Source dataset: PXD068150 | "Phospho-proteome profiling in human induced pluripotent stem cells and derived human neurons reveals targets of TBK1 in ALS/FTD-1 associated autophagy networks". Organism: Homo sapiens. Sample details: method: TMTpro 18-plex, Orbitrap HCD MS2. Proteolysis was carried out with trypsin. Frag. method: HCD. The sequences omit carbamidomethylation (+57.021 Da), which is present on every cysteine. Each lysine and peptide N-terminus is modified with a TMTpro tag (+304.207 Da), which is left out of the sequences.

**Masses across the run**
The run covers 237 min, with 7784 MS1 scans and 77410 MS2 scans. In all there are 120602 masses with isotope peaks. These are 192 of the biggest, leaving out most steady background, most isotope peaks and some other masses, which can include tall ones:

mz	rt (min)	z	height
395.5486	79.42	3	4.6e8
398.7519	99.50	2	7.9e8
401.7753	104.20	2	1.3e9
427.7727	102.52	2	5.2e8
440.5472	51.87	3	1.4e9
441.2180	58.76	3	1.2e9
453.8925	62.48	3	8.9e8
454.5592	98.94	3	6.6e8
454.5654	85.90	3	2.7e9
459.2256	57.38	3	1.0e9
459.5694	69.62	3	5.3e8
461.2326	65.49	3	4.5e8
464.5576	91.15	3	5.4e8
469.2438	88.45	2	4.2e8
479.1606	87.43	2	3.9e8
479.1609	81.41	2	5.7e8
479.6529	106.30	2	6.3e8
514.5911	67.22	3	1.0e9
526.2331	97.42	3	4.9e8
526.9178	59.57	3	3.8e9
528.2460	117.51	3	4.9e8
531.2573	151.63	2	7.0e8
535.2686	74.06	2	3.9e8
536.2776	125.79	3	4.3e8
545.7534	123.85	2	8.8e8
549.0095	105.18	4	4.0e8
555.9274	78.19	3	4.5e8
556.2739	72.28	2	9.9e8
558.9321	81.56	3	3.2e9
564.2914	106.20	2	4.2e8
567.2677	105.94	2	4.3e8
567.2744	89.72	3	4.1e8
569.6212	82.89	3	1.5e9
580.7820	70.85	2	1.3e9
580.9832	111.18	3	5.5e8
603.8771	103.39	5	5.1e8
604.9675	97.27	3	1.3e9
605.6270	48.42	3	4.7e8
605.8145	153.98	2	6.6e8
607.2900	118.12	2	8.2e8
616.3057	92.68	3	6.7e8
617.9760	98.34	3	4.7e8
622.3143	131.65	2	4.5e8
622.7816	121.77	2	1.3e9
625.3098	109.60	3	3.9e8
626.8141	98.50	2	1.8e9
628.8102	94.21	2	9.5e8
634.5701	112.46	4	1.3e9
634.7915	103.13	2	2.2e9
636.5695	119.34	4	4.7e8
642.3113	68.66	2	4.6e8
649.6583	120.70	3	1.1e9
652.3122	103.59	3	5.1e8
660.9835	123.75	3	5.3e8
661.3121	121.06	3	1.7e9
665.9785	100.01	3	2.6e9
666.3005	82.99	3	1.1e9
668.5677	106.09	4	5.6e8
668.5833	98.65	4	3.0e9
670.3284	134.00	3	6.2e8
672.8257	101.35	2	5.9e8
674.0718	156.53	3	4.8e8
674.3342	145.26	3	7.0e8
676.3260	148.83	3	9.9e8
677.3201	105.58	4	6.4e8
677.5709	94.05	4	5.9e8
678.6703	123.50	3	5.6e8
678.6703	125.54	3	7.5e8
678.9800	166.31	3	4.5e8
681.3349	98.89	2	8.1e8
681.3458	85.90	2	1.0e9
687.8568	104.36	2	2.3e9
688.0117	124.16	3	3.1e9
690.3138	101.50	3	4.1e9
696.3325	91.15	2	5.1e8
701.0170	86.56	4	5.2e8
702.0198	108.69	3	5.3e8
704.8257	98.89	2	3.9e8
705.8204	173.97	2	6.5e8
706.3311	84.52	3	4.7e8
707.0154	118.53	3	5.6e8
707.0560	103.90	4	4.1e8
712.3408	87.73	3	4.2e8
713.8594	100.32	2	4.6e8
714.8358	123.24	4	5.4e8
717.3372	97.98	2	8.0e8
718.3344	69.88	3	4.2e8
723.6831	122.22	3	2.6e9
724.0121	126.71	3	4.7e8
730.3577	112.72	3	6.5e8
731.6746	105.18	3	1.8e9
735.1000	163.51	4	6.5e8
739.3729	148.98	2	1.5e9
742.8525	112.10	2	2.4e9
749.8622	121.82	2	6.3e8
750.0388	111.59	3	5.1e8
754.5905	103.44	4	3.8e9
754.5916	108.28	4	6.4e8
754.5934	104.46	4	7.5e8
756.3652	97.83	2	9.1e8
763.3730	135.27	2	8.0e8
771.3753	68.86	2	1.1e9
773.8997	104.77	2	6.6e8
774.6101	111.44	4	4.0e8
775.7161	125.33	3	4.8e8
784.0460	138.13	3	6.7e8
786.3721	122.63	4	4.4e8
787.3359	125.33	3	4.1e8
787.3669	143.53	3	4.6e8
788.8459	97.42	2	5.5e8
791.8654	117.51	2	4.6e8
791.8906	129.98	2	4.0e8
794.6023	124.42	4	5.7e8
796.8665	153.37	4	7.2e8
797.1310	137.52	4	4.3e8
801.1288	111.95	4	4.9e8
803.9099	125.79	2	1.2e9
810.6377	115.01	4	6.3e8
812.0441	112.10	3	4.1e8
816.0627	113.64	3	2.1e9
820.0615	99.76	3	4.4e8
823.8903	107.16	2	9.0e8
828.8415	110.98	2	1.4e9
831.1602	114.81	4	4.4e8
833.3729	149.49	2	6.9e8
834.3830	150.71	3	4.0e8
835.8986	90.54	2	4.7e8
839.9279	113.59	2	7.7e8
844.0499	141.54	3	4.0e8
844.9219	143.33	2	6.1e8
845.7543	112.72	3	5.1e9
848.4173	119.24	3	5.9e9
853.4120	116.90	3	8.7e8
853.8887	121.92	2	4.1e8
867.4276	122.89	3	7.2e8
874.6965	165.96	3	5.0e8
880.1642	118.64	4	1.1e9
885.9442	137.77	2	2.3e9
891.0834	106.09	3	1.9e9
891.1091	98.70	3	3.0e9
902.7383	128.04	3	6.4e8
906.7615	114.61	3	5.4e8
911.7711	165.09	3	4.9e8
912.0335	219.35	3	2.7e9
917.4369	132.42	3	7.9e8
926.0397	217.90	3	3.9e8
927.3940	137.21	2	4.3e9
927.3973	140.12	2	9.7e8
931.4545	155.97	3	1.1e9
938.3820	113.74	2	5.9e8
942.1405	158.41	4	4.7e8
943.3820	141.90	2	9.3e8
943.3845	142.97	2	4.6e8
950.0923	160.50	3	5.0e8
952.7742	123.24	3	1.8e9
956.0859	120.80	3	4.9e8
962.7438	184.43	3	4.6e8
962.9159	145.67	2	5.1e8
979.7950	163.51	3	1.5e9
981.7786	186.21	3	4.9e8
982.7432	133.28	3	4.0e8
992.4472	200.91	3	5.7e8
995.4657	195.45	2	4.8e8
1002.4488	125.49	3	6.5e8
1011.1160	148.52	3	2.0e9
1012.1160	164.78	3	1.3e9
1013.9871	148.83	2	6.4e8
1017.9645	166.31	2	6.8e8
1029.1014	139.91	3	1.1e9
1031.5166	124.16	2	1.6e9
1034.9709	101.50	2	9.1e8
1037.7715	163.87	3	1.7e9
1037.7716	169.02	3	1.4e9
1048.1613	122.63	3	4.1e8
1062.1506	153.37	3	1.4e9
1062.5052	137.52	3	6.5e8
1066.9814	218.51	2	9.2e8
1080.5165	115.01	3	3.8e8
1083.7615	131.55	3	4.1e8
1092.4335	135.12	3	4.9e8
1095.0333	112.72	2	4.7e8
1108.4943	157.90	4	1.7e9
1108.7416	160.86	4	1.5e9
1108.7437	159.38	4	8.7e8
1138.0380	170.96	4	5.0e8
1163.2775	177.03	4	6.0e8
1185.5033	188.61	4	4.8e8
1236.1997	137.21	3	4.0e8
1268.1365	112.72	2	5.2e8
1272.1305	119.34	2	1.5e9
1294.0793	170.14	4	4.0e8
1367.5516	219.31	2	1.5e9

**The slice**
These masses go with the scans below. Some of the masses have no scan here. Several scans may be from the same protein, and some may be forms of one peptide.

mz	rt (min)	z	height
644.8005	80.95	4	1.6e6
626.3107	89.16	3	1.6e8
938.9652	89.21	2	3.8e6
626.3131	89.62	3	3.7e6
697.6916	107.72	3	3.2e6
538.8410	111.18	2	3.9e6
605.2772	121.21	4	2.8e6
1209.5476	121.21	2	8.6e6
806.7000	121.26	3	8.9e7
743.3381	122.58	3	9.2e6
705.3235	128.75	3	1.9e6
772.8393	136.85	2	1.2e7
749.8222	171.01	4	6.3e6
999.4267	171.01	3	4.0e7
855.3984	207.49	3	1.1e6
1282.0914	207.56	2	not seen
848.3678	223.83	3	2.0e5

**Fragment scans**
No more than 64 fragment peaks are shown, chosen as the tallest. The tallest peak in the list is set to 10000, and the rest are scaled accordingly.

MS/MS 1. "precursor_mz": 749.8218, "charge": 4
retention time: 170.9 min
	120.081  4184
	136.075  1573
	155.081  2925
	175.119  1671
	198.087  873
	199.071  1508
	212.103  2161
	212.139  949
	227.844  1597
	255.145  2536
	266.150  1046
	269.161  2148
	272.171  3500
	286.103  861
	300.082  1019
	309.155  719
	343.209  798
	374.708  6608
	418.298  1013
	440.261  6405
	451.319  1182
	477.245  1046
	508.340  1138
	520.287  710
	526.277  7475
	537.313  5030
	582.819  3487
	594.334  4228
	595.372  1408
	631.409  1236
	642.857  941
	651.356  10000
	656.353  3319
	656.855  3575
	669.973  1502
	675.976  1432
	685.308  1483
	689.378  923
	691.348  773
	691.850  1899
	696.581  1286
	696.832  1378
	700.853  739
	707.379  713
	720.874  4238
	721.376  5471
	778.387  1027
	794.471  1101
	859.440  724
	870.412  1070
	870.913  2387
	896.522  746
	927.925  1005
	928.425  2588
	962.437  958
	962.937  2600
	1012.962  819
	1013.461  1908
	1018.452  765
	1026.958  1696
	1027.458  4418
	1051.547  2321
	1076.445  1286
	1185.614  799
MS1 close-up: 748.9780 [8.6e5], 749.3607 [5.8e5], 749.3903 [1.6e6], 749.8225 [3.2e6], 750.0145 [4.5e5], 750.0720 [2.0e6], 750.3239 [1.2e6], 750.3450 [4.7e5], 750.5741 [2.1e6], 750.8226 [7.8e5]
First choice: QRPSYDIFEDS[+79.9663]DDS[+79.9663]EPGGPPAPR (confidence 0.99)
Interpreted peaks: 120.081 (imm F), 136.075 (imm Y), 155.081 (int(PG)), 175.119 (y1), 212.103 (int(PGG)), 255.145 (y2-NH3), 266.150 (int(PPA)), 269.161 (y5²⁺), 272.171 (y2), 309.155 (int(PGGP)), 343.209 (y3), 374.708 (y8²⁺), 440.261 (y4), 477.245 (int(PGGPPA)), 520.287 (y5-NH3), 526.277 (b6²⁺), 537.313 (y5), 582.819 (b7²⁺), 594.334 (y6), 651.356 (y7), 656.353 (b8²⁺), 656.855 (b8²⁺ 13C), 720.874 (b9²⁺), 721.376 (b9²⁺ 13C), 778.387 (b10²⁺), 859.440 (y9-H2O), 870.412 (b12-H3PO4²⁺), 927.925 (b13-H3PO4²⁺), 1051.547 (b6)

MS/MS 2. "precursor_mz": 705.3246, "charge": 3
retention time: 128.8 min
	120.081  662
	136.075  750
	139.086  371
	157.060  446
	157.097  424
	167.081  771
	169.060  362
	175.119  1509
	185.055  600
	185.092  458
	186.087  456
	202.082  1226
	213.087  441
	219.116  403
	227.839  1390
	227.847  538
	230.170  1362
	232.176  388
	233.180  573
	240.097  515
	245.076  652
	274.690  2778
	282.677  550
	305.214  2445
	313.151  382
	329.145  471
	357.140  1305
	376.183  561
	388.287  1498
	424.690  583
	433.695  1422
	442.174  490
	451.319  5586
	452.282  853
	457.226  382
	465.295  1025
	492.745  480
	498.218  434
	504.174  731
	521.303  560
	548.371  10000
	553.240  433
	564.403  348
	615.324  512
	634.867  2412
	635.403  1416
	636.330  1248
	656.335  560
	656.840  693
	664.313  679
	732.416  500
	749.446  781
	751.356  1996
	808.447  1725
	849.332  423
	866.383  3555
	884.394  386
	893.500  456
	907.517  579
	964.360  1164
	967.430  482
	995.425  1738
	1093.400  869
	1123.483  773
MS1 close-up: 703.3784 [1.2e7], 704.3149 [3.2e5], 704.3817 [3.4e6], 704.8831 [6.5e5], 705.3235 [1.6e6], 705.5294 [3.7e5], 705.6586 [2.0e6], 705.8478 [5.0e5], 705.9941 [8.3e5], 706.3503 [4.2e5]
First choice: FS[+79.9663]DDDEQGSNSPK (confidence 0.99)
Interpreted peaks: 120.081 (imm F), 157.097 (int(SP-CO)), 167.081 (int(SP-H2O)), 185.092 (int(SP)), 186.087 (int(QG)), 202.082 (int(SN)), 245.076 (int(DE)), 274.690 (y2²⁺), 305.214 (whole tag), 451.319 (y1), 452.282 (b1), 521.303 (b2-H3PO4), 548.371 (y2), 635.403 (y3), 636.330 (b3-H3PO4), 732.416 (y4-NH3), 749.446 (y4), 751.356 (b4-H3PO4), 849.332 (b4), 866.383 (b5-H3PO4), 893.500 (y6), 964.360 (b5), 995.425 (b6-H3PO4), 1093.400 (b6), 1123.483 (b7-H3PO4)

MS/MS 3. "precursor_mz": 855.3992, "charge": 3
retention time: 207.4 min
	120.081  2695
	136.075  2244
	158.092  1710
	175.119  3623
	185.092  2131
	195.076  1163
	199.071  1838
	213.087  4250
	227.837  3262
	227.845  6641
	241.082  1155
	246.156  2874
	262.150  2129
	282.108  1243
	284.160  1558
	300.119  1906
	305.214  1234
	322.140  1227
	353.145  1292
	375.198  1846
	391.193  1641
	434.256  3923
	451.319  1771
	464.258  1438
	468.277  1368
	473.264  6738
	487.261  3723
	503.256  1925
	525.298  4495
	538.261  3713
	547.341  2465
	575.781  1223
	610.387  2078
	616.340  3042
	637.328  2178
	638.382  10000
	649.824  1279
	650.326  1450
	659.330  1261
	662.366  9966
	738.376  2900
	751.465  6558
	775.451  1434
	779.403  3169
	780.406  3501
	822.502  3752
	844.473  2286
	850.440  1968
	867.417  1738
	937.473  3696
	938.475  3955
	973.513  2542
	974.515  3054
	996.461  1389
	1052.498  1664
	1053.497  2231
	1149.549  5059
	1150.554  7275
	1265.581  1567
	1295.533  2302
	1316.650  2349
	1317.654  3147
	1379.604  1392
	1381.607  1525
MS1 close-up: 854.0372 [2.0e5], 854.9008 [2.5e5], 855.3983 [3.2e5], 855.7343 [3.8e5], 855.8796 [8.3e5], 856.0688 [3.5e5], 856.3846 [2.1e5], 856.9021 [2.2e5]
First choice: ELDLS[+79.9663]ELDDPDSAYLQEAR at M+1 (confidence 0.99)
Interpreted peaks: 136.075 (imm Y), 158.092 (y1-NH3), 175.119 (y1), 246.156 (y2), 282.108 (int(PDS-H2O)), 300.119 (int(PDS)), 305.214 (whole tag), 322.140 (int(SAY)), 375.198 (y3), 434.256 (b1), 503.256 (y4), 547.341 (b2), 616.340 (y5), 662.366 (b3), 775.451 (b4), 779.403 (y6), 780.406 (y6 13C), 844.473 (b5-H3PO4), 850.440 (y7), 937.473 (y8), 938.475 (y8 13C), 973.513 (b6-H3PO4), 974.515 (b6-H3PO4 13C), 1052.498 (y9), 1053.497 (y9 13C), 1149.549 (y10), 1150.554 (y10 13C), 1316.650 (b9-H3PO4), 1317.654 (b9-H3PO4 13C), 1379.604 (y12)

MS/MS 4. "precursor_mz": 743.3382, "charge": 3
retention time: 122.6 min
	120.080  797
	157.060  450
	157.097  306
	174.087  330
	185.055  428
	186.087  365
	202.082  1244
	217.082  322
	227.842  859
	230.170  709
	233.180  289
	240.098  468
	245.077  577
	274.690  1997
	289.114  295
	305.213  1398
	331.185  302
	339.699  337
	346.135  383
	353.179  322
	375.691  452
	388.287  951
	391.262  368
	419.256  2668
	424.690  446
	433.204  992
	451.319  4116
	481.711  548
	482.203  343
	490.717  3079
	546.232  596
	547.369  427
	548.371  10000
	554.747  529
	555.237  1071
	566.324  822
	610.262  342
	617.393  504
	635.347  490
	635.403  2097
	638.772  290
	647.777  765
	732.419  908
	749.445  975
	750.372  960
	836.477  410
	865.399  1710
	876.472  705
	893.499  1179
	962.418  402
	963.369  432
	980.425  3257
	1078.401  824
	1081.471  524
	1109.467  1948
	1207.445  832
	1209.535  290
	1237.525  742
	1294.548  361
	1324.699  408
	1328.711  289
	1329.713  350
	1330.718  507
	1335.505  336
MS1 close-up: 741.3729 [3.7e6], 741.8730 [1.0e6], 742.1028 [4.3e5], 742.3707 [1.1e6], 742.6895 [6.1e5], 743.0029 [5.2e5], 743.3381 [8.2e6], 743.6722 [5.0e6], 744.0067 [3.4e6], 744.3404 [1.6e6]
Compared with scan 2, this peptide measures about 114.04 Da heavier. Recurring here: that scan's y1, y2, y2²⁺, y3, y4 and y6. Moved by the same mass: scan 2's b1 to 566.324 (b2 here), b4 to 963.369 (b5 here), b5 to 1078.401 (b6 here), b6 to 1207.445 (b7 here).
First choice: NFS[+79.9663]DDDEQGSNSPK (confidence 0.99)
Interpreted peaks: 120.080 (imm F), 174.087 (int(SN-CO)), 186.087 (int(QG)), 202.082 (int(SN)), 217.082 (int(DE-CO)), 245.077 (int(DE)), 274.690 (y2²⁺), 289.114 (int(SNS)), 305.213 (whole tag), 346.135 (int(GSNS)), 391.262 (a1), 419.256 (b1), 451.319 (y1), 548.371 (y2), 566.324 (b2), 617.393 (y3-H2O), 635.347 (b3-H3PO4), 635.403 (y3), 732.419 (y4-NH3), 749.445 (y4), 750.372 (b4-H3PO4), 836.477 (y5), 865.399 (b5-H3PO4), 876.472 (y6-NH3), 893.499 (y6), 963.369 (b5), 980.425 (b6-H3PO4), 1078.401 (b6), 1109.467 (b7-H3PO4), 1207.445 (b7), 1237.525 (b8-H3PO4), 1294.548 (b9-H3PO4), 1335.505 (b8)

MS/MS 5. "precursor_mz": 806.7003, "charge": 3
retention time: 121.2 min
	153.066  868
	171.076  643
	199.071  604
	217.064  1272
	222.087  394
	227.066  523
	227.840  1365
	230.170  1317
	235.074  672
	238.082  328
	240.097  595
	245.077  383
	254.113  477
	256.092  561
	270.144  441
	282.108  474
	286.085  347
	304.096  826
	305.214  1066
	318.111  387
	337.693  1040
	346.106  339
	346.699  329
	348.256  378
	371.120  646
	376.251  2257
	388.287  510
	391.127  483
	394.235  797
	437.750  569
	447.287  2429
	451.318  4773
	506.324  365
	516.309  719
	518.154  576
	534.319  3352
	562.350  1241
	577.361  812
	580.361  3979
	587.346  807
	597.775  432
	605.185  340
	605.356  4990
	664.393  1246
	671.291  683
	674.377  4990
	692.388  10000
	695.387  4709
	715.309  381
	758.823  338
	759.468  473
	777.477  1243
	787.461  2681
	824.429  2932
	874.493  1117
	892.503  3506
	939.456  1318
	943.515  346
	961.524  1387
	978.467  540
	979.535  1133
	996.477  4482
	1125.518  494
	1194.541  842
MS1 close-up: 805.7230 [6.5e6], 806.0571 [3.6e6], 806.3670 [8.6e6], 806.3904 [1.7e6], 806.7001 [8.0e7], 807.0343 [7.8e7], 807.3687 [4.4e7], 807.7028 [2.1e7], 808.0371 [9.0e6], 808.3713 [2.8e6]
First choice: AASASISSM[+15.9949]S[+79.9663]EGDEDEK (confidence 0.99)
Interpreted peaks: 217.064 (int(SM[+15.9949]-H2O)), 227.066 (int(DE-H2O)), 235.074 (int(SM[+15.9949])), 245.077 (int(DE)), 305.214 (whole tag), 348.256 (a1), 376.251 (b1), 447.287 (b2), 451.318 (y1), 506.324 (a3), 516.309 (b3-H2O), 534.319 (b3), 562.350 (y2-H2O), 577.361 (a4), 580.361 (y2), 587.346 (b4-H2O), 597.775 (y8-H3PO4²⁺), 605.356 (b4), 664.393 (a5), 671.291 (y9-H3PO4²⁺), 674.377 (b5-H2O), 692.388 (b5), 695.387 (y3), 787.461 (b6-H2O), 824.429 (y4), 874.493 (b7-H2O), 892.503 (b7), 939.456 (y5), 961.524 (b8-H2O), 978.467 (y6-H2O), 979.535 (b8), 996.477 (y6), 1125.518 (y7), 1194.541 (y8-H3PO4)

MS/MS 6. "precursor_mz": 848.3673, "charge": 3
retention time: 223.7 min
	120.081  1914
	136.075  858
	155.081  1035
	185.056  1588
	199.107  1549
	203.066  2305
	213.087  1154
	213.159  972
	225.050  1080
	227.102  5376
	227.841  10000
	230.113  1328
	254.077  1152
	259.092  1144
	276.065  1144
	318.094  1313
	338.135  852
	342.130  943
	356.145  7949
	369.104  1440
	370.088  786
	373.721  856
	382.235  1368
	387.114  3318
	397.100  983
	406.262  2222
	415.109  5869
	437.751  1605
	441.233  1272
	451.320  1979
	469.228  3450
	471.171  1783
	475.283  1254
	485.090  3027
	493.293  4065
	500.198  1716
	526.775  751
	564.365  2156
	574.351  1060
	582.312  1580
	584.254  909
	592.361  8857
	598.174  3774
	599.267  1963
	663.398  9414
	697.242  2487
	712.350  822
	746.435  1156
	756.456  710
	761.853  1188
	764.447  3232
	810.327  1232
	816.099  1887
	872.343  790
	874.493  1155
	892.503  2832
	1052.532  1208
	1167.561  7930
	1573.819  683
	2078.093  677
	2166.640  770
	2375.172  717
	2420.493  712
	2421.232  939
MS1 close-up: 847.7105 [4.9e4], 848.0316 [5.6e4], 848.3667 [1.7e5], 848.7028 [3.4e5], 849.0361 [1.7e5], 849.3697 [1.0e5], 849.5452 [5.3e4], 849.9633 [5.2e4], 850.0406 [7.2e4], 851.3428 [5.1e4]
First choice: TSVATQCDPEEIIVLS[+79.9663]DS[+79.9663]D (confidence 0.99)
Interpreted peaks: 199.107 (int(PE-CO)), 203.066 (y2-H3PO4), 213.087 (int(DP)), 213.159 (int(IV)), 227.102 (int(PE)), 230.113 (int(TQ)), 259.092 (int(EE)), 276.065 (int(CD)), 318.094 (y3-H3PO4), 338.135 (int(PEE-H2O)), 342.130 (int(DPE)), 356.145 (int(PEE)), 406.262 (b1), 469.228 (int(PEEI)), 471.171 (int(DPEE)), 475.283 (b2-H2O), 485.090 (y4-H3PO4), 493.293 (b2), 564.365 (a3), 574.351 (b3-H2O), 582.312 (int(PEEII)), 592.361 (b3), 598.174 (y5-H3PO4), 663.398 (b4), 697.242 (y6-H3PO4), 746.435 (b5-H2O), 764.447 (b5), 810.327 (y7-H3PO4), 874.493 (b6-H2O), 892.503 (b6), 1052.532 (b7), 1167.561 (b8)

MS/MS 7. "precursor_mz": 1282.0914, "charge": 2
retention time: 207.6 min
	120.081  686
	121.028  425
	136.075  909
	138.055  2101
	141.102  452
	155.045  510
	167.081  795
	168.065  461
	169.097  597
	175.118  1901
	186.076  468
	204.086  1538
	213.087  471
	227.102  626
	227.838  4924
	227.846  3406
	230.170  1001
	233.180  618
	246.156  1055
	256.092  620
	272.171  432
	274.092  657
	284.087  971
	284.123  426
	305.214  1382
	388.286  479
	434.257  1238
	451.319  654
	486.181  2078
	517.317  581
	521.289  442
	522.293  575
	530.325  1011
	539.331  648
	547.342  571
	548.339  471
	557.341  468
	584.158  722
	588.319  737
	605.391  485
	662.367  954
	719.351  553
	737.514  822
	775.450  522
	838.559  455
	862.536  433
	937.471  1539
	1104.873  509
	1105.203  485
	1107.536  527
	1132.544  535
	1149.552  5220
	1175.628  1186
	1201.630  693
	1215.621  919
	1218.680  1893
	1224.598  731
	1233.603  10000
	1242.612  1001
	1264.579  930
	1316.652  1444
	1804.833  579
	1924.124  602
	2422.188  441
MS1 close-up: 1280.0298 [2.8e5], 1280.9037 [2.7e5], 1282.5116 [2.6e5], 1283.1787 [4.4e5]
First choice: ELDLS[+79.9663]ELDDPDSAYLQEAR (confidence 0.99)
Interpreted peaks: 136.075 (imm Y), 175.118 (y1), 246.156 (y2), 305.214 (whole tag), 434.257 (b1), 547.342 (b2), 662.367 (b3), 775.450 (b4), 937.471 (y8), 1149.552 (y10), 1201.630 (b8-H3PO4), 1264.579 (y11), 1316.652 (b9-H3PO4)

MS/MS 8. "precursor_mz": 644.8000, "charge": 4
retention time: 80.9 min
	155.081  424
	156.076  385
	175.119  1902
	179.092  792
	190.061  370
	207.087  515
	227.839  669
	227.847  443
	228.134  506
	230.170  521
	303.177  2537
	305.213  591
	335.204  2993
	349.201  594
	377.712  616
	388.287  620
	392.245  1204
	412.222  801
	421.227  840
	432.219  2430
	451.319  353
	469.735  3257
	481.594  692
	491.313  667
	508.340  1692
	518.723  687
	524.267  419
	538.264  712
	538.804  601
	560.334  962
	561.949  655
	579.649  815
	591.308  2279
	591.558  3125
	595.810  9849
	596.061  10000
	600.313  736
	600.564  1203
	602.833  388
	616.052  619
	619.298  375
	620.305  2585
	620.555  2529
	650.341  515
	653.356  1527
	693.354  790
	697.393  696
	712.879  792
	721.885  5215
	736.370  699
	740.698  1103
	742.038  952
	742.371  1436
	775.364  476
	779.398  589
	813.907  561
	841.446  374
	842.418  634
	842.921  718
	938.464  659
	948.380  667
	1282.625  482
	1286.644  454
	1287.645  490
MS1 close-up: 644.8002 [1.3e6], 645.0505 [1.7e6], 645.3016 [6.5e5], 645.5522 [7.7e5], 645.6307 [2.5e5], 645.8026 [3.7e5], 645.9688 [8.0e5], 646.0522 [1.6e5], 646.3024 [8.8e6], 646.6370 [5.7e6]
First choice: SVS[+79.9663]HGSNHT[+79.9663]QKPDEQR at M+1 (confidence 0.75) / SVS[+79.9663]HGS[+79.9663]NHTQKPDEQR at M+1 (confidence 0.10)
Interpreted peaks for the leading candidate: 175.119 (y1), 303.177 (y2), 305.213 (whole tag), 349.201 (b4-H3PO4²⁺), 377.712 (b5-H3PO4²⁺), 392.245 (b1), 421.227 (b6-H3PO4²⁺), 432.219 (y3), 491.313 (b2), 518.723 (b7-NH3²⁺), 538.804 (y6²⁺), 560.334 (b3-H3PO4), 602.833 (y7²⁺), 697.393 (b4-H3PO4), 712.879 (y9-H3PO4²⁺), 841.446 (b6-H3PO4)

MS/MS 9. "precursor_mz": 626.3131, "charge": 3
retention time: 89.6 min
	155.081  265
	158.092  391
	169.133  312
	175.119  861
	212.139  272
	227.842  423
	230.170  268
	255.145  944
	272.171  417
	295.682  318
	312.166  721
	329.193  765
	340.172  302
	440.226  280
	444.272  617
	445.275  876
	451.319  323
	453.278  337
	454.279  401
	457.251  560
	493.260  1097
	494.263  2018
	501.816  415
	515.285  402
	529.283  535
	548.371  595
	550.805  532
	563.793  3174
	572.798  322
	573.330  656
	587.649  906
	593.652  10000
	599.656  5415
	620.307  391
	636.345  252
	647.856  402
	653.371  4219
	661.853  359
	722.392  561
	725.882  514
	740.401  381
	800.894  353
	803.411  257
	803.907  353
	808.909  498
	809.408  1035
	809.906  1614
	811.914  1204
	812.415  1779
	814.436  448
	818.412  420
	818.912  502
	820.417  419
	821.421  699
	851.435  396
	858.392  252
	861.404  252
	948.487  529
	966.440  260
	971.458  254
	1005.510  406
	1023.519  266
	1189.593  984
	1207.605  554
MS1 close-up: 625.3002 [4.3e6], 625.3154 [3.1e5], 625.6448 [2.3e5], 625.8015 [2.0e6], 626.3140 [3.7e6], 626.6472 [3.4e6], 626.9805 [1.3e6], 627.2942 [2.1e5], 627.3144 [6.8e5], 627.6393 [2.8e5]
First choice: ERPSGPES[+79.9663]PVQGPR (confidence 0.98)
Interpreted peaks: 155.081 (int(GP)), 158.092 (y1-NH3), 175.119 (y1), 255.145 (y2-NH3), 272.171 (y2), 295.682 (b2²⁺), 312.166 (y3-NH3), 329.193 (y3), 440.226 (y4-NH3), 457.251 (y4), 529.283 (b7²⁺), 563.793 (b8-H3PO4²⁺), 573.330 (b2-NH3), 593.652 (parent-H3PO4³⁺), 620.307 (parent-H2O³⁺), 636.345 (y6-NH3), 653.371 (y6), 661.853 (b10-H3PO4²⁺), 722.392 (y7-H3PO4), 725.882 (b11-H3PO4²⁺), 814.436 (b5-NH3), 851.435 (y8-H3PO4), 948.487 (y9-H3PO4), 1005.510 (y10-H3PO4), 1189.593 (y12-H3PO4)

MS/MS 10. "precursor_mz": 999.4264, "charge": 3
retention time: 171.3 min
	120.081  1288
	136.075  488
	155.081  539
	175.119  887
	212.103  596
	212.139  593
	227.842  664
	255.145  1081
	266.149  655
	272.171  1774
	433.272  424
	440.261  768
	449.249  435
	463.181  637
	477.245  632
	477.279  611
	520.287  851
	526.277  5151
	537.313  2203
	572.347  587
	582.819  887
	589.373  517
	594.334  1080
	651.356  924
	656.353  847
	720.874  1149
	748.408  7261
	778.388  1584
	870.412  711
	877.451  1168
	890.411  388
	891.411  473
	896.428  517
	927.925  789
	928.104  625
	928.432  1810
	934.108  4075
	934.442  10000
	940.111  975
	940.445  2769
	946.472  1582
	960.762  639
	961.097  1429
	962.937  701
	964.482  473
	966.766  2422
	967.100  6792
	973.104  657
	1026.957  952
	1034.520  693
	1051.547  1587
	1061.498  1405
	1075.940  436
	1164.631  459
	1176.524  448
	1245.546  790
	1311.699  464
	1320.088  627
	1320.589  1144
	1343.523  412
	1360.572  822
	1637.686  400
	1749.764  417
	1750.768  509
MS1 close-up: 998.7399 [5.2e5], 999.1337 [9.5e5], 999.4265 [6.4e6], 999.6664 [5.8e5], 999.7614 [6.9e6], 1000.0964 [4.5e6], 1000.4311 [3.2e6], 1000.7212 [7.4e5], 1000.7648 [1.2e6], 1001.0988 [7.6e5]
Same neutral mass as scan 1, at another charge and at about the same time. Recurring here: that scan's b9²⁺, b10²⁺, y1, y2, y4, y5, y6 and y7.
First choice: QRPSYDIFEDS[+79.9663]DDS[+79.9663]EPGGPPAPR (confidence 0.99)
Interpreted peaks: 120.081 (imm F), 136.075 (imm Y), 155.081 (int(PG)), 175.119 (y1), 212.103 (int(PGG)), 255.145 (y2-NH3), 266.149 (int(PPA)), 272.171 (y2), 433.272 (b1), 440.261 (y4), 463.181 (int(PSYD)), 477.245 (int(PGGPPA)), 520.287 (y5-NH3), 526.277 (b6²⁺), 537.313 (y5), 572.347 (b2-NH3), 582.819 (b7²⁺), 589.373 (b2), 594.334 (y6), 651.356 (y7), 656.353 (b8²⁺), 720.874 (b9²⁺), 748.408 (y8), 778.388 (b10²⁺), 870.412 (b12-H3PO4²⁺), 877.451 (y9), 927.925 (b13-H3PO4²⁺), 946.472 (y10-H3PO4), 966.766 (parent-H3PO4³⁺), 967.100 (parent-H3PO4³⁺ 13C), 1034.520 (b6-NH3), 1051.547 (b6), 1061.498 (y11-H3PO4), 1075.940 (b15-H3PO4²⁺), 1164.631 (b7), 1176.524 (y12-H3PO4), 1311.699 (b8), 1343.523 (y13-H3PO4)

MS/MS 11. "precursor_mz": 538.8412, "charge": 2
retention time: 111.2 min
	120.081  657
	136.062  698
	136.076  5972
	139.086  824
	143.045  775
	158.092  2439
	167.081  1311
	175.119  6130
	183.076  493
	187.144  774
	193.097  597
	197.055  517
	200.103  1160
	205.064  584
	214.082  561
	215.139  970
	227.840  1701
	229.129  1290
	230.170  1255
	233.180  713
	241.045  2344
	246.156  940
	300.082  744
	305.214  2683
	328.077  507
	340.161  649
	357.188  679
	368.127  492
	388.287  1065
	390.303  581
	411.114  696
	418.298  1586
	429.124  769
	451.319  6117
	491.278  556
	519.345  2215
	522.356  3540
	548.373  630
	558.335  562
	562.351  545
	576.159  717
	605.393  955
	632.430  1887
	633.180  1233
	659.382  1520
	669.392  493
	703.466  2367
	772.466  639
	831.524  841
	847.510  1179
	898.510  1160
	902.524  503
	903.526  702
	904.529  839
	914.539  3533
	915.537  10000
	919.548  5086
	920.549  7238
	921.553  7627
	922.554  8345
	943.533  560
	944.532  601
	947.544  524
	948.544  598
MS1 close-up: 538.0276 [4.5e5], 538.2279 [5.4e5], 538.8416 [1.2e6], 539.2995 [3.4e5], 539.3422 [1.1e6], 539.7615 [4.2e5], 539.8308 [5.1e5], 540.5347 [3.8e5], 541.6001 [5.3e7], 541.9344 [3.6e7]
First choice: LTIAQAR (confidence 0.99)
Interpreted peaks: 158.092 (y1-NH3), 175.119 (y1), 229.129 (y2-NH3), 246.156 (y2), 305.214 (whole tag), 357.188 (y3-NH3), 390.303 (a1), 418.298 (b1), 519.345 (b2), 558.335 (y5), 632.430 (b3), 659.382 (y6), 703.466 (b4), 831.524 (b5)

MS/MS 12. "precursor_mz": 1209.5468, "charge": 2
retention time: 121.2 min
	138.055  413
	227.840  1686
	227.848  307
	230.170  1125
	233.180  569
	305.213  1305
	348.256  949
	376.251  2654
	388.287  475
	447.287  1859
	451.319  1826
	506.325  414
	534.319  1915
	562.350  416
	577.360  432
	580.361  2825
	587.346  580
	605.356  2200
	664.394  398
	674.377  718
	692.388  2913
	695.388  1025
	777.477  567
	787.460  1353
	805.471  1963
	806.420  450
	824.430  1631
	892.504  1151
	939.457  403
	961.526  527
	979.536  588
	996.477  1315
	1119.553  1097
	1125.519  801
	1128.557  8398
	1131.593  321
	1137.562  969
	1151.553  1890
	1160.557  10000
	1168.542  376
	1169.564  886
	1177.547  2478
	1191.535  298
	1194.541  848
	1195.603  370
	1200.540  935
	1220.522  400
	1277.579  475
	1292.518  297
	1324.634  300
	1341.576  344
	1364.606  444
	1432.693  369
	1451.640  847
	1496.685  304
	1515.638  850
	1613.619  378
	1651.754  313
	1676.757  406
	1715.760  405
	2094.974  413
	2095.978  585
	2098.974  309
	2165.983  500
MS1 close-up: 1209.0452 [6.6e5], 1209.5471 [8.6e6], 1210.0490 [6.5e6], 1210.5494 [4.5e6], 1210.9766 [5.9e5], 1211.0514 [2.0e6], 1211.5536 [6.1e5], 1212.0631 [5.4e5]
Same neutral mass as scan 5, at another charge and at about the same time. Shared peaks include scan 5's b8, y1, y2, y3, y4, y5, y6 and y7.
First choice: AASASISSM[+15.9949]S[+79.9663]EGDEDEK (confidence 0.99)
Interpreted peaks: 305.213 (whole tag), 348.256 (a1), 376.251 (b1), 447.287 (b2), 451.319 (y1), 506.325 (a3), 534.319 (b3), 562.350 (y2-H2O), 577.360 (a4), 580.361 (y2), 587.346 (b4-H2O), 605.356 (b4), 664.394 (a5), 674.377 (b5-H2O), 692.388 (b5), 695.388 (y3), 777.477 (a6), 787.460 (b6-H2O), 805.471 (b6), 806.420 (y4-H2O), 824.430 (y4), 892.504 (b7), 939.457 (y5), 961.526 (b8-H2O), 979.536 (b8), 996.477 (y6), 1125.519 (y7), 1160.557 (parent-H3PO4²⁺), 1177.547 (parent-CH4SO²⁺), 1194.541 (y8-H3PO4), 1200.540 (parent-H2O²⁺), 1292.518 (y8), 1324.634 (b11-H3PO4), 1341.576 (y9-H3PO4), 1496.685 (b13-H3PO4), 1515.638 (y11-H3PO4), 1613.619 (y11), 1715.760 (y13-H3PO4)

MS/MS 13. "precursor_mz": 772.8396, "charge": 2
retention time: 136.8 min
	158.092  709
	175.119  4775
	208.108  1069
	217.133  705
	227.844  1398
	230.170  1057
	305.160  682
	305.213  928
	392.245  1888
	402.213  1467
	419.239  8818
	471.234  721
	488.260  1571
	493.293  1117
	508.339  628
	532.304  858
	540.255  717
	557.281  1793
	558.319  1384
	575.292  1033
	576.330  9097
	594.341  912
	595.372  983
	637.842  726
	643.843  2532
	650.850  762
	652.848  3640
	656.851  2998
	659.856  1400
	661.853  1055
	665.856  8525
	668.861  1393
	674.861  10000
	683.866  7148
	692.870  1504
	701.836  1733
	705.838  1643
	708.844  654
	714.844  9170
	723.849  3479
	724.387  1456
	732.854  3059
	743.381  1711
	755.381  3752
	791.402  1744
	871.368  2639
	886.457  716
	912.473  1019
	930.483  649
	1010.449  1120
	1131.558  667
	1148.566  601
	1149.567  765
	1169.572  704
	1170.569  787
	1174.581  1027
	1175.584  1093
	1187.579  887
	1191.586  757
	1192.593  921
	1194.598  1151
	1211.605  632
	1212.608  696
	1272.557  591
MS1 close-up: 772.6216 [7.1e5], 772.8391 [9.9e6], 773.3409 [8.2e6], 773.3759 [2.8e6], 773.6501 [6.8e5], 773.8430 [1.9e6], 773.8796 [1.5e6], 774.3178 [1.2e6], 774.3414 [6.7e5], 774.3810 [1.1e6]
First choice: STT[+79.9663]PTSS[+79.9663]PFR (confidence 0.85) / STTPT[+79.9663]SS[+79.9663]PFR (confidence 0.10)
Interpreted peaks for the leading candidate: 158.092 (y1-NH3), 175.119 (y1), 305.160 (y2-NH3), 305.213 (whole tag), 392.245 (b1), 402.213 (y3-NH3), 419.239 (y3), 488.260 (y4-H3PO4), 493.293 (b2), 575.292 (y5-H3PO4), 576.330 (b3-H3PO4), 723.849 (parent-H3PO4²⁺), 871.368 (y7)

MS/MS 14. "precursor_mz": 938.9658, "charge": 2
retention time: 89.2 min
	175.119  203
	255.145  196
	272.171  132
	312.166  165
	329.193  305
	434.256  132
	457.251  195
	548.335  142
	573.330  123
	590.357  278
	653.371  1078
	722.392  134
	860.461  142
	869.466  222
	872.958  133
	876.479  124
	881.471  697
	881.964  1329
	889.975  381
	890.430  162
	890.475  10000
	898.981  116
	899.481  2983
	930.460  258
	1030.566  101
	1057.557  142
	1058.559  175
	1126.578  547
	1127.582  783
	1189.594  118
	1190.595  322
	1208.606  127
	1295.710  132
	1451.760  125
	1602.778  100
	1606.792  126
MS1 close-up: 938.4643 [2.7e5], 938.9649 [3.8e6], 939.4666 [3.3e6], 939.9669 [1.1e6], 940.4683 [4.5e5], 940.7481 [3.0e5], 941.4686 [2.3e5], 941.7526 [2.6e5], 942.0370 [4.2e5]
Same neutral mass as scan 9, in a different charge state and at about the same time. Shared peaks include scan 9's y1, y2, y3, y4 and y6.
First choice: ERPSGPES[+79.9663]PVQGPR (confidence 0.99)
Interpreted peaks: 175.119 (y1), 255.145 (y2-NH3), 272.171 (y2), 312.166 (y3-NH3), 329.193 (y3), 434.256 (b1), 457.251 (y4), 573.330 (b2-NH3), 590.357 (b2), 653.371 (y6), 722.392 (y7-H3PO4), 889.975 (parent-H3PO4²⁺), 1057.557 (b7), 1058.559 (b7 13C), 1126.578 (b8-H3PO4), 1189.594 (y12-H3PO4)

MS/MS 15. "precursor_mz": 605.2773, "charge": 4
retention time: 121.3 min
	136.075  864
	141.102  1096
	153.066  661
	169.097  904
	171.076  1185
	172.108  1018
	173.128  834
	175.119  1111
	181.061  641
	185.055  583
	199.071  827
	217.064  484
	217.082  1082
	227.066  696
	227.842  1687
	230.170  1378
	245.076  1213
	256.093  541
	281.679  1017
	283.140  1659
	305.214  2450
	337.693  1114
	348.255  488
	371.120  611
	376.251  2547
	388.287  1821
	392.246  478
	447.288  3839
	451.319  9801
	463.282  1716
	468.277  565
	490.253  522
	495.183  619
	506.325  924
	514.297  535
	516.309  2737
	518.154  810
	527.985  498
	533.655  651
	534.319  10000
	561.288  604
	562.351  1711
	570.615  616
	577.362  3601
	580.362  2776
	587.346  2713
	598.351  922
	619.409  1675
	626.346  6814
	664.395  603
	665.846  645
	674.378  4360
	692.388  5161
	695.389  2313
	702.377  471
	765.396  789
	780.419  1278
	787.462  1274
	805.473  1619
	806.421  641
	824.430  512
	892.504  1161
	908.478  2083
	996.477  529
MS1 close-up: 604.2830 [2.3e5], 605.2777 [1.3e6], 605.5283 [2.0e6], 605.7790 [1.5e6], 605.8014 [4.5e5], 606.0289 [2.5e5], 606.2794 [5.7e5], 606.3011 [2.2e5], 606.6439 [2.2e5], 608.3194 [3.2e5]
The same neutral mass as scan 5, at another charge and at about the same time. A modification may sit on another residue here, which would move the fragments between the two sites. Recurring here: that scan's b3, b5, b7, y1, y2, y3, y4 and y6.
First choice: AASASISS[+79.9663]M[+15.9949]SEGDEDEK (confidence 0.60) / AASASISSM[+15.9949]S[+79.9663]EGDEDEK (confidence 0.35)
Interpreted peaks for the leading candidate: 199.071 (int(SE-H2O)), 217.082 (int(SE)), 227.066 (int(DE-H2O)), 245.076 (int(DE)), 281.679 (y2-H2O²⁺), 305.214 (whole tag), 348.255 (a1), 376.251 (b1), 447.288 (b2), 451.319 (y1), 506.325 (a3), 516.309 (b3-H2O), 534.319 (b3), 562.351 (y2-H2O), 580.362 (y2), 587.346 (b4-H2O), 664.395 (a5), 674.378 (b5-H2O), 692.388 (b5), 695.389 (y3), 787.462 (b6-H2O), 805.473 (b6), 806.421 (y4-H2O), 824.430 (y4), 892.504 (b7), 996.477 (y6)

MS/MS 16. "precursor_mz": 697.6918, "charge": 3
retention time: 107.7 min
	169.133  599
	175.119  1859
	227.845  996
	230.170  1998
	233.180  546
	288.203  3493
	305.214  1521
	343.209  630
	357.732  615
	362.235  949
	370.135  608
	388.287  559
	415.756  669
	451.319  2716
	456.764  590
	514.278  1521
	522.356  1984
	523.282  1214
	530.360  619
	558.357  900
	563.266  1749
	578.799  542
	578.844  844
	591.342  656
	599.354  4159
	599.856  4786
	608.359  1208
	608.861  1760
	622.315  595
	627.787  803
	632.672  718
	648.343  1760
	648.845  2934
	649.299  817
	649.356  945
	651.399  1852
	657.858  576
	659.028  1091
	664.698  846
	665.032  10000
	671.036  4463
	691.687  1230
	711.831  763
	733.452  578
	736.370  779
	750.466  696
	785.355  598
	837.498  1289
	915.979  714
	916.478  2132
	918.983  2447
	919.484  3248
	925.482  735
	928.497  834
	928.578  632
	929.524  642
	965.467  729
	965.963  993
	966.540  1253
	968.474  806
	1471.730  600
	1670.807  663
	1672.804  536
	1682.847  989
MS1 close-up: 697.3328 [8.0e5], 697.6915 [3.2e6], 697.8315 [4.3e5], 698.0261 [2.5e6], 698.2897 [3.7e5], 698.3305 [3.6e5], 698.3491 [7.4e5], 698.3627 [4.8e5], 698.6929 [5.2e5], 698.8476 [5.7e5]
First choice: GPVRS[+79.9663]EDESVEAK (confidence 0.99)
Interpreted peaks: 305.214 (whole tag), 357.732 (b4²⁺), 362.235 (b1), 451.319 (y1), 456.764 (b6-H3PO4²⁺), 514.278 (b7-H3PO4²⁺), 522.356 (y2), 530.360 (a3), 558.357 (b3), 563.266 (b7²⁺), 578.799 (b8-H3PO4²⁺), 622.315 (b9-H3PO4²⁺), 627.787 (b8²⁺), 651.399 (y3), 665.032 (parent-H3PO4³⁺), 691.687 (parent-H2O³⁺), 711.831 (b10-H2O²⁺), 736.370 (b11-H3PO4²⁺), 750.466 (y4), 785.355 (b11²⁺), 837.498 (y5), 966.540 (y6), 1471.730 (b11-H3PO4)

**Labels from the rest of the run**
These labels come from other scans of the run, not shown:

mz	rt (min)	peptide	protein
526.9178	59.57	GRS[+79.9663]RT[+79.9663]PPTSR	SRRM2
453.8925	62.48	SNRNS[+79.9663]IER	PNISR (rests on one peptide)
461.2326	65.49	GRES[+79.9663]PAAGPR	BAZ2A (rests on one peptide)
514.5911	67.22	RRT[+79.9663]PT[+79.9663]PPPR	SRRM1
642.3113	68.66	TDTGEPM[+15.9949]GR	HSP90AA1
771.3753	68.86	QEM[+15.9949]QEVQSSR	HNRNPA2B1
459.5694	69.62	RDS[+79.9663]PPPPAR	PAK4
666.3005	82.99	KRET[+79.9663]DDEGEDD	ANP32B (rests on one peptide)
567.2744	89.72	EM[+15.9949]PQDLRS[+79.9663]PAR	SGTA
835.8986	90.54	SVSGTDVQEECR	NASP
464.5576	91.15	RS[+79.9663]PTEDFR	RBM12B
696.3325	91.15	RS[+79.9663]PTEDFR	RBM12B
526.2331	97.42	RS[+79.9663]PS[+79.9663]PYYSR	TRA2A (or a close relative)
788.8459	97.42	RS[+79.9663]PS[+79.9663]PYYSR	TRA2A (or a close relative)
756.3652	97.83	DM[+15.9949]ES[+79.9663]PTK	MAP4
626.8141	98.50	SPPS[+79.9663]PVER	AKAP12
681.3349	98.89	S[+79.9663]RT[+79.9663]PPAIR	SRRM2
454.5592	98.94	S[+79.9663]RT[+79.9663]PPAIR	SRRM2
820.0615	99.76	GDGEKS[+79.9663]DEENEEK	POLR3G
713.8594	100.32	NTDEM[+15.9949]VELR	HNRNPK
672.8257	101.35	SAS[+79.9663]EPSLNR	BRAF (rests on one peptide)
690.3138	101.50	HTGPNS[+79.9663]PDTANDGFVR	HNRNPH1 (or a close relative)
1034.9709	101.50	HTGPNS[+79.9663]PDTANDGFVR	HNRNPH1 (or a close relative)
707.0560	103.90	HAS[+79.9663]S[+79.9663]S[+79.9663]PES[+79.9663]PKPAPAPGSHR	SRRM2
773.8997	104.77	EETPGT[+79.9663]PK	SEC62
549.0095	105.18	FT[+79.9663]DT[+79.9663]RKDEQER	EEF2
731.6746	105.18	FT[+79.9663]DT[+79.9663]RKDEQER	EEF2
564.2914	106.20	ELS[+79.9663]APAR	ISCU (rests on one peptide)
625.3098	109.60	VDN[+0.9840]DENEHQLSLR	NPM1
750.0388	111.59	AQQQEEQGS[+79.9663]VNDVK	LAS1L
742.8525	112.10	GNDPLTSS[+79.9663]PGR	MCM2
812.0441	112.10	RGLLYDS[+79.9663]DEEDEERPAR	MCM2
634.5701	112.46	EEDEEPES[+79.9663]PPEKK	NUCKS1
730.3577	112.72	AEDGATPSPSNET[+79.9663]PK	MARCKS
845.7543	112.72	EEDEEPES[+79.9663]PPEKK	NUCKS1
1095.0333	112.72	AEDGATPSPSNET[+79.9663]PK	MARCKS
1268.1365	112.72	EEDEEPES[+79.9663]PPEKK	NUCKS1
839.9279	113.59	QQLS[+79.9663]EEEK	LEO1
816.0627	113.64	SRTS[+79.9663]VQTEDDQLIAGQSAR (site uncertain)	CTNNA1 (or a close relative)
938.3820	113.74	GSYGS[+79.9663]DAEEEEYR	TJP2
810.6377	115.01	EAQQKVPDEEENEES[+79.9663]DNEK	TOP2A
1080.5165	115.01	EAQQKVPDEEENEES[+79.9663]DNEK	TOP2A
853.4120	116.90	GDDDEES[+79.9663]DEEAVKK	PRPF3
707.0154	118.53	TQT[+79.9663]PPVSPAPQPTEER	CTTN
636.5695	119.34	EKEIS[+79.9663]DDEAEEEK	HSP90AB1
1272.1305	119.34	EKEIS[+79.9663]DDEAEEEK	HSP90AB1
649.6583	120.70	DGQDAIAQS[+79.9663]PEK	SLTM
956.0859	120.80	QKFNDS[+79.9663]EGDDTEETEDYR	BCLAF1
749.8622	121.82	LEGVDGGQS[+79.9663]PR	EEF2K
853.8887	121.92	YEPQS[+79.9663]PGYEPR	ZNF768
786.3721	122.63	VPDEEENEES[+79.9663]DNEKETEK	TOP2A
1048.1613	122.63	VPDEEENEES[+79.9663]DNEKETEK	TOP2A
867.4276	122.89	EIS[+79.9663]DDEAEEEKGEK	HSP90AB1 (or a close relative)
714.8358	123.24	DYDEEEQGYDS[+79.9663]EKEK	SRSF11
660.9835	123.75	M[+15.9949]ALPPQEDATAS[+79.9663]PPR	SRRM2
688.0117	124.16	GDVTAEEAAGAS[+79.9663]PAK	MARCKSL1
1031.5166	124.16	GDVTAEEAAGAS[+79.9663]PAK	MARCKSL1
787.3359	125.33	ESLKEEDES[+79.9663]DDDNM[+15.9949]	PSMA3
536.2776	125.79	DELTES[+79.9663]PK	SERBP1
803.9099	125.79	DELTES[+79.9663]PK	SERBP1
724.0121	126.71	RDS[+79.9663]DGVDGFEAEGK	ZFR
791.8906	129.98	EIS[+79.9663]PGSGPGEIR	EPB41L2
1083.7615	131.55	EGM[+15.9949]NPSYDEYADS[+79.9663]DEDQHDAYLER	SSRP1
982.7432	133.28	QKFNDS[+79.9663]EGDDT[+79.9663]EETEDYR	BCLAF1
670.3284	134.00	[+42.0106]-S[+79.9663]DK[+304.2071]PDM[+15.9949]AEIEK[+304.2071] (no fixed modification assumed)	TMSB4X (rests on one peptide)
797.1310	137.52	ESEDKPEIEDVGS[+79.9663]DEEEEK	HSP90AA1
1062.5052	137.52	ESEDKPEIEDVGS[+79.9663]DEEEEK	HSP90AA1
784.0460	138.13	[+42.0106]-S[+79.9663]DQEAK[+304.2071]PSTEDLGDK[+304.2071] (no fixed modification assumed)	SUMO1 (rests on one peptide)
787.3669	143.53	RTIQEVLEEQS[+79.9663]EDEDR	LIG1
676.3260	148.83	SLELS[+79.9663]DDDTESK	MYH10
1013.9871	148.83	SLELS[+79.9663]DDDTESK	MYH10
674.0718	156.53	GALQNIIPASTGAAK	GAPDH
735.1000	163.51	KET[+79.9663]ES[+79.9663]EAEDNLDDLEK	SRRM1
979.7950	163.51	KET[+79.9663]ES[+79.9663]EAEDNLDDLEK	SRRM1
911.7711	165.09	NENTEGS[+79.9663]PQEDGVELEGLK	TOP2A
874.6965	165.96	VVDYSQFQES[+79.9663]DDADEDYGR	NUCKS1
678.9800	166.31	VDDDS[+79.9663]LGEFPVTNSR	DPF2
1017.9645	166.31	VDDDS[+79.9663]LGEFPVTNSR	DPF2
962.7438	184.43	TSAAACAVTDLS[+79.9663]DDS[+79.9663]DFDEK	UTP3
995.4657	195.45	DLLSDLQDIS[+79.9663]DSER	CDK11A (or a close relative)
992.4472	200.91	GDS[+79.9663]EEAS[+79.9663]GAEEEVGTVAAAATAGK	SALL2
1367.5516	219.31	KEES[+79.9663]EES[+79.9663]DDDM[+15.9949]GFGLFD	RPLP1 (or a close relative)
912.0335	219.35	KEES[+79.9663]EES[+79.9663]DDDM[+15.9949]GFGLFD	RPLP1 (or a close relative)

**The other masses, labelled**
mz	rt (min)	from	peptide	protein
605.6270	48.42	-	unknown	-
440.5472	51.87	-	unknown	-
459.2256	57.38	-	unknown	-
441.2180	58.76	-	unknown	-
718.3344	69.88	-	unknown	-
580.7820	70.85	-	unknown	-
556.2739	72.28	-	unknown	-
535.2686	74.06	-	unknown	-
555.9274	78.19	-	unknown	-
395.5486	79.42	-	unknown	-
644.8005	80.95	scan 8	SVS[+79.9663]HGSNHT[+79.9663]QKPDEQR at M+1 (site uncertain)	PRRC2C
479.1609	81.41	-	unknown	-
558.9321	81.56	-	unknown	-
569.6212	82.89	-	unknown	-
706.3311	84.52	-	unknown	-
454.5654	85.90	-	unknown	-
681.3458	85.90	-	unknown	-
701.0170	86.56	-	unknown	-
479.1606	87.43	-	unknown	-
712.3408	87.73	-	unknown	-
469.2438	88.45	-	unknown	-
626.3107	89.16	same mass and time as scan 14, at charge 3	ERPSGPES[+79.9663]PVQGPR	KMT2B
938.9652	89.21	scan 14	ERPSGPES[+79.9663]PVQGPR	KMT2B
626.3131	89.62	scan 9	ERPSGPES[+79.9663]PVQGPR	KMT2B
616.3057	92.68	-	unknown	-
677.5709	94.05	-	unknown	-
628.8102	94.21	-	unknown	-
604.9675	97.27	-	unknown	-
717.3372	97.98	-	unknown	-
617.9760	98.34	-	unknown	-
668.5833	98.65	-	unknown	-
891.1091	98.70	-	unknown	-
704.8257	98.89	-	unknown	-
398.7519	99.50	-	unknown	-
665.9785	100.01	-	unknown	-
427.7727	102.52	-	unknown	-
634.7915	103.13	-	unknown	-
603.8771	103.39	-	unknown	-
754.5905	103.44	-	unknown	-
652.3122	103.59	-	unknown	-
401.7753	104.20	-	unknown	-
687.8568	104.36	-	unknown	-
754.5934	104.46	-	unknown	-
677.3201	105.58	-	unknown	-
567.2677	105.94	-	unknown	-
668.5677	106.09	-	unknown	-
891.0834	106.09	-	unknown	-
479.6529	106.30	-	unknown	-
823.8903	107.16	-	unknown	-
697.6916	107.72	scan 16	GPVRS[+79.9663]EDESVEAK	KMT2B
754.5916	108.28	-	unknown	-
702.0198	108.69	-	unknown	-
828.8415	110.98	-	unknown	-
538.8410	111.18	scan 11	LTIAQAR	PCYT1B
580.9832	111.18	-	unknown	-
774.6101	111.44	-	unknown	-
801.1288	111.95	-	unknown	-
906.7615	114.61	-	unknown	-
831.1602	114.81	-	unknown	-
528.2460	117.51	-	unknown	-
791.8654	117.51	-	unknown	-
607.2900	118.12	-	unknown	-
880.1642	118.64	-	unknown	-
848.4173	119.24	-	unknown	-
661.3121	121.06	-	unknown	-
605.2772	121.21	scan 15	AASASISS[+79.9663]M[+15.9949]SEGDEDEK (site uncertain)	PCYT1B
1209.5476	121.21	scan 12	AASASISSM[+15.9949]S[+79.9663]EGDEDEK	PCYT1B
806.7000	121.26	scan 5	AASASISSM[+15.9949]S[+79.9663]EGDEDEK	PCYT1B
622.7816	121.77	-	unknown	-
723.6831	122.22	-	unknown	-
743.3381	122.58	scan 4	NFS[+79.9663]DDDEQGSNSPK	PRRC2C
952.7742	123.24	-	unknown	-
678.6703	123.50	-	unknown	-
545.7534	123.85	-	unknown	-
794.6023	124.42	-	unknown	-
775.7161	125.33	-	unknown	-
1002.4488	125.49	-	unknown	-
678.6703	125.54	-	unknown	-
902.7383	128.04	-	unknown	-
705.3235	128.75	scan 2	FS[+79.9663]DDDEQGSNSPK	PRRC2C
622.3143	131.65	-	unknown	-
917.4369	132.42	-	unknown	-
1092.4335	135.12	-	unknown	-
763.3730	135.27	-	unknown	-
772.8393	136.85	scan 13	STT[+79.9663]PTSS[+79.9663]PFR (site uncertain)	PRRC2C
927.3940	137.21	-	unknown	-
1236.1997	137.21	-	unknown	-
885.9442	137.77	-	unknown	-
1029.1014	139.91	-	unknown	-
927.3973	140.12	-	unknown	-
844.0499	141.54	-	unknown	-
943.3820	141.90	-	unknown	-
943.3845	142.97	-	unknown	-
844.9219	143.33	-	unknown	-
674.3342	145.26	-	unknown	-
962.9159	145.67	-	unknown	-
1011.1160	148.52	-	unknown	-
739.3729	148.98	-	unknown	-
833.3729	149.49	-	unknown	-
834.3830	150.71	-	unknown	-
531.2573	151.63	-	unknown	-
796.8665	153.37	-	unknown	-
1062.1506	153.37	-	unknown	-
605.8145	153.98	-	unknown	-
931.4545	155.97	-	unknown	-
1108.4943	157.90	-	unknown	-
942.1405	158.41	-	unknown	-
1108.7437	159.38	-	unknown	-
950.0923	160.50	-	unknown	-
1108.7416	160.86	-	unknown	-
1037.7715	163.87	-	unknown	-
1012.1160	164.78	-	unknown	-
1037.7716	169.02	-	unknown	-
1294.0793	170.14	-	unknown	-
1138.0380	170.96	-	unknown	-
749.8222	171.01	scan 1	QRPSYDIFEDS[+79.9663]DDS[+79.9663]EPGGPPAPR	KMT2B
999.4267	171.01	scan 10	QRPSYDIFEDS[+79.9663]DDS[+79.9663]EPGGPPAPR	KMT2B
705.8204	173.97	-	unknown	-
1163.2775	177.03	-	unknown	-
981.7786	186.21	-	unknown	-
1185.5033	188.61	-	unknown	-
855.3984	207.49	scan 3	ELDLS[+79.9663]ELDDPDSAYLQEAR at M+1	DAXX
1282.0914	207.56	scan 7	ELDLS[+79.9663]ELDDPDSAYLQEAR	DAXX
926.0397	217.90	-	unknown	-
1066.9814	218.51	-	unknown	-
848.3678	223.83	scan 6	TSVATQCDPEEIIVLS[+79.9663]DS[+79.9663]D	DAXX

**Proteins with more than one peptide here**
- Scans 1, 9, 10, 14 and 16: 3 peptides of Histone-lysine N-methyltransferase 2B (KMT2B, Q9UMN6). These scans cover residues 840-852, 854-867 and 1082-1104 of its 2715 residues.
- Scans 2, 4, 8 and 13: 4 peptides of Protein PRRC2C (PRRC2C, Q9Y520). These scans cover residues 333-346, 924-939 and 2680-2689 of its 2896 residues.
- Scans 3, 6 and 7: 2 peptides of Death domain-associated protein 6 (DAXX, Q9UER7). These scans cover residues 209-227 and 722-740 of its 740 residues.
- Scans 5, 11, 12 and 15: 2 peptides of Choline-phosphate cytidylyltransferase B (PCYT1B, Q9Y5K3). These scans cover residues 62-68 and 353-369 of its 369 residues.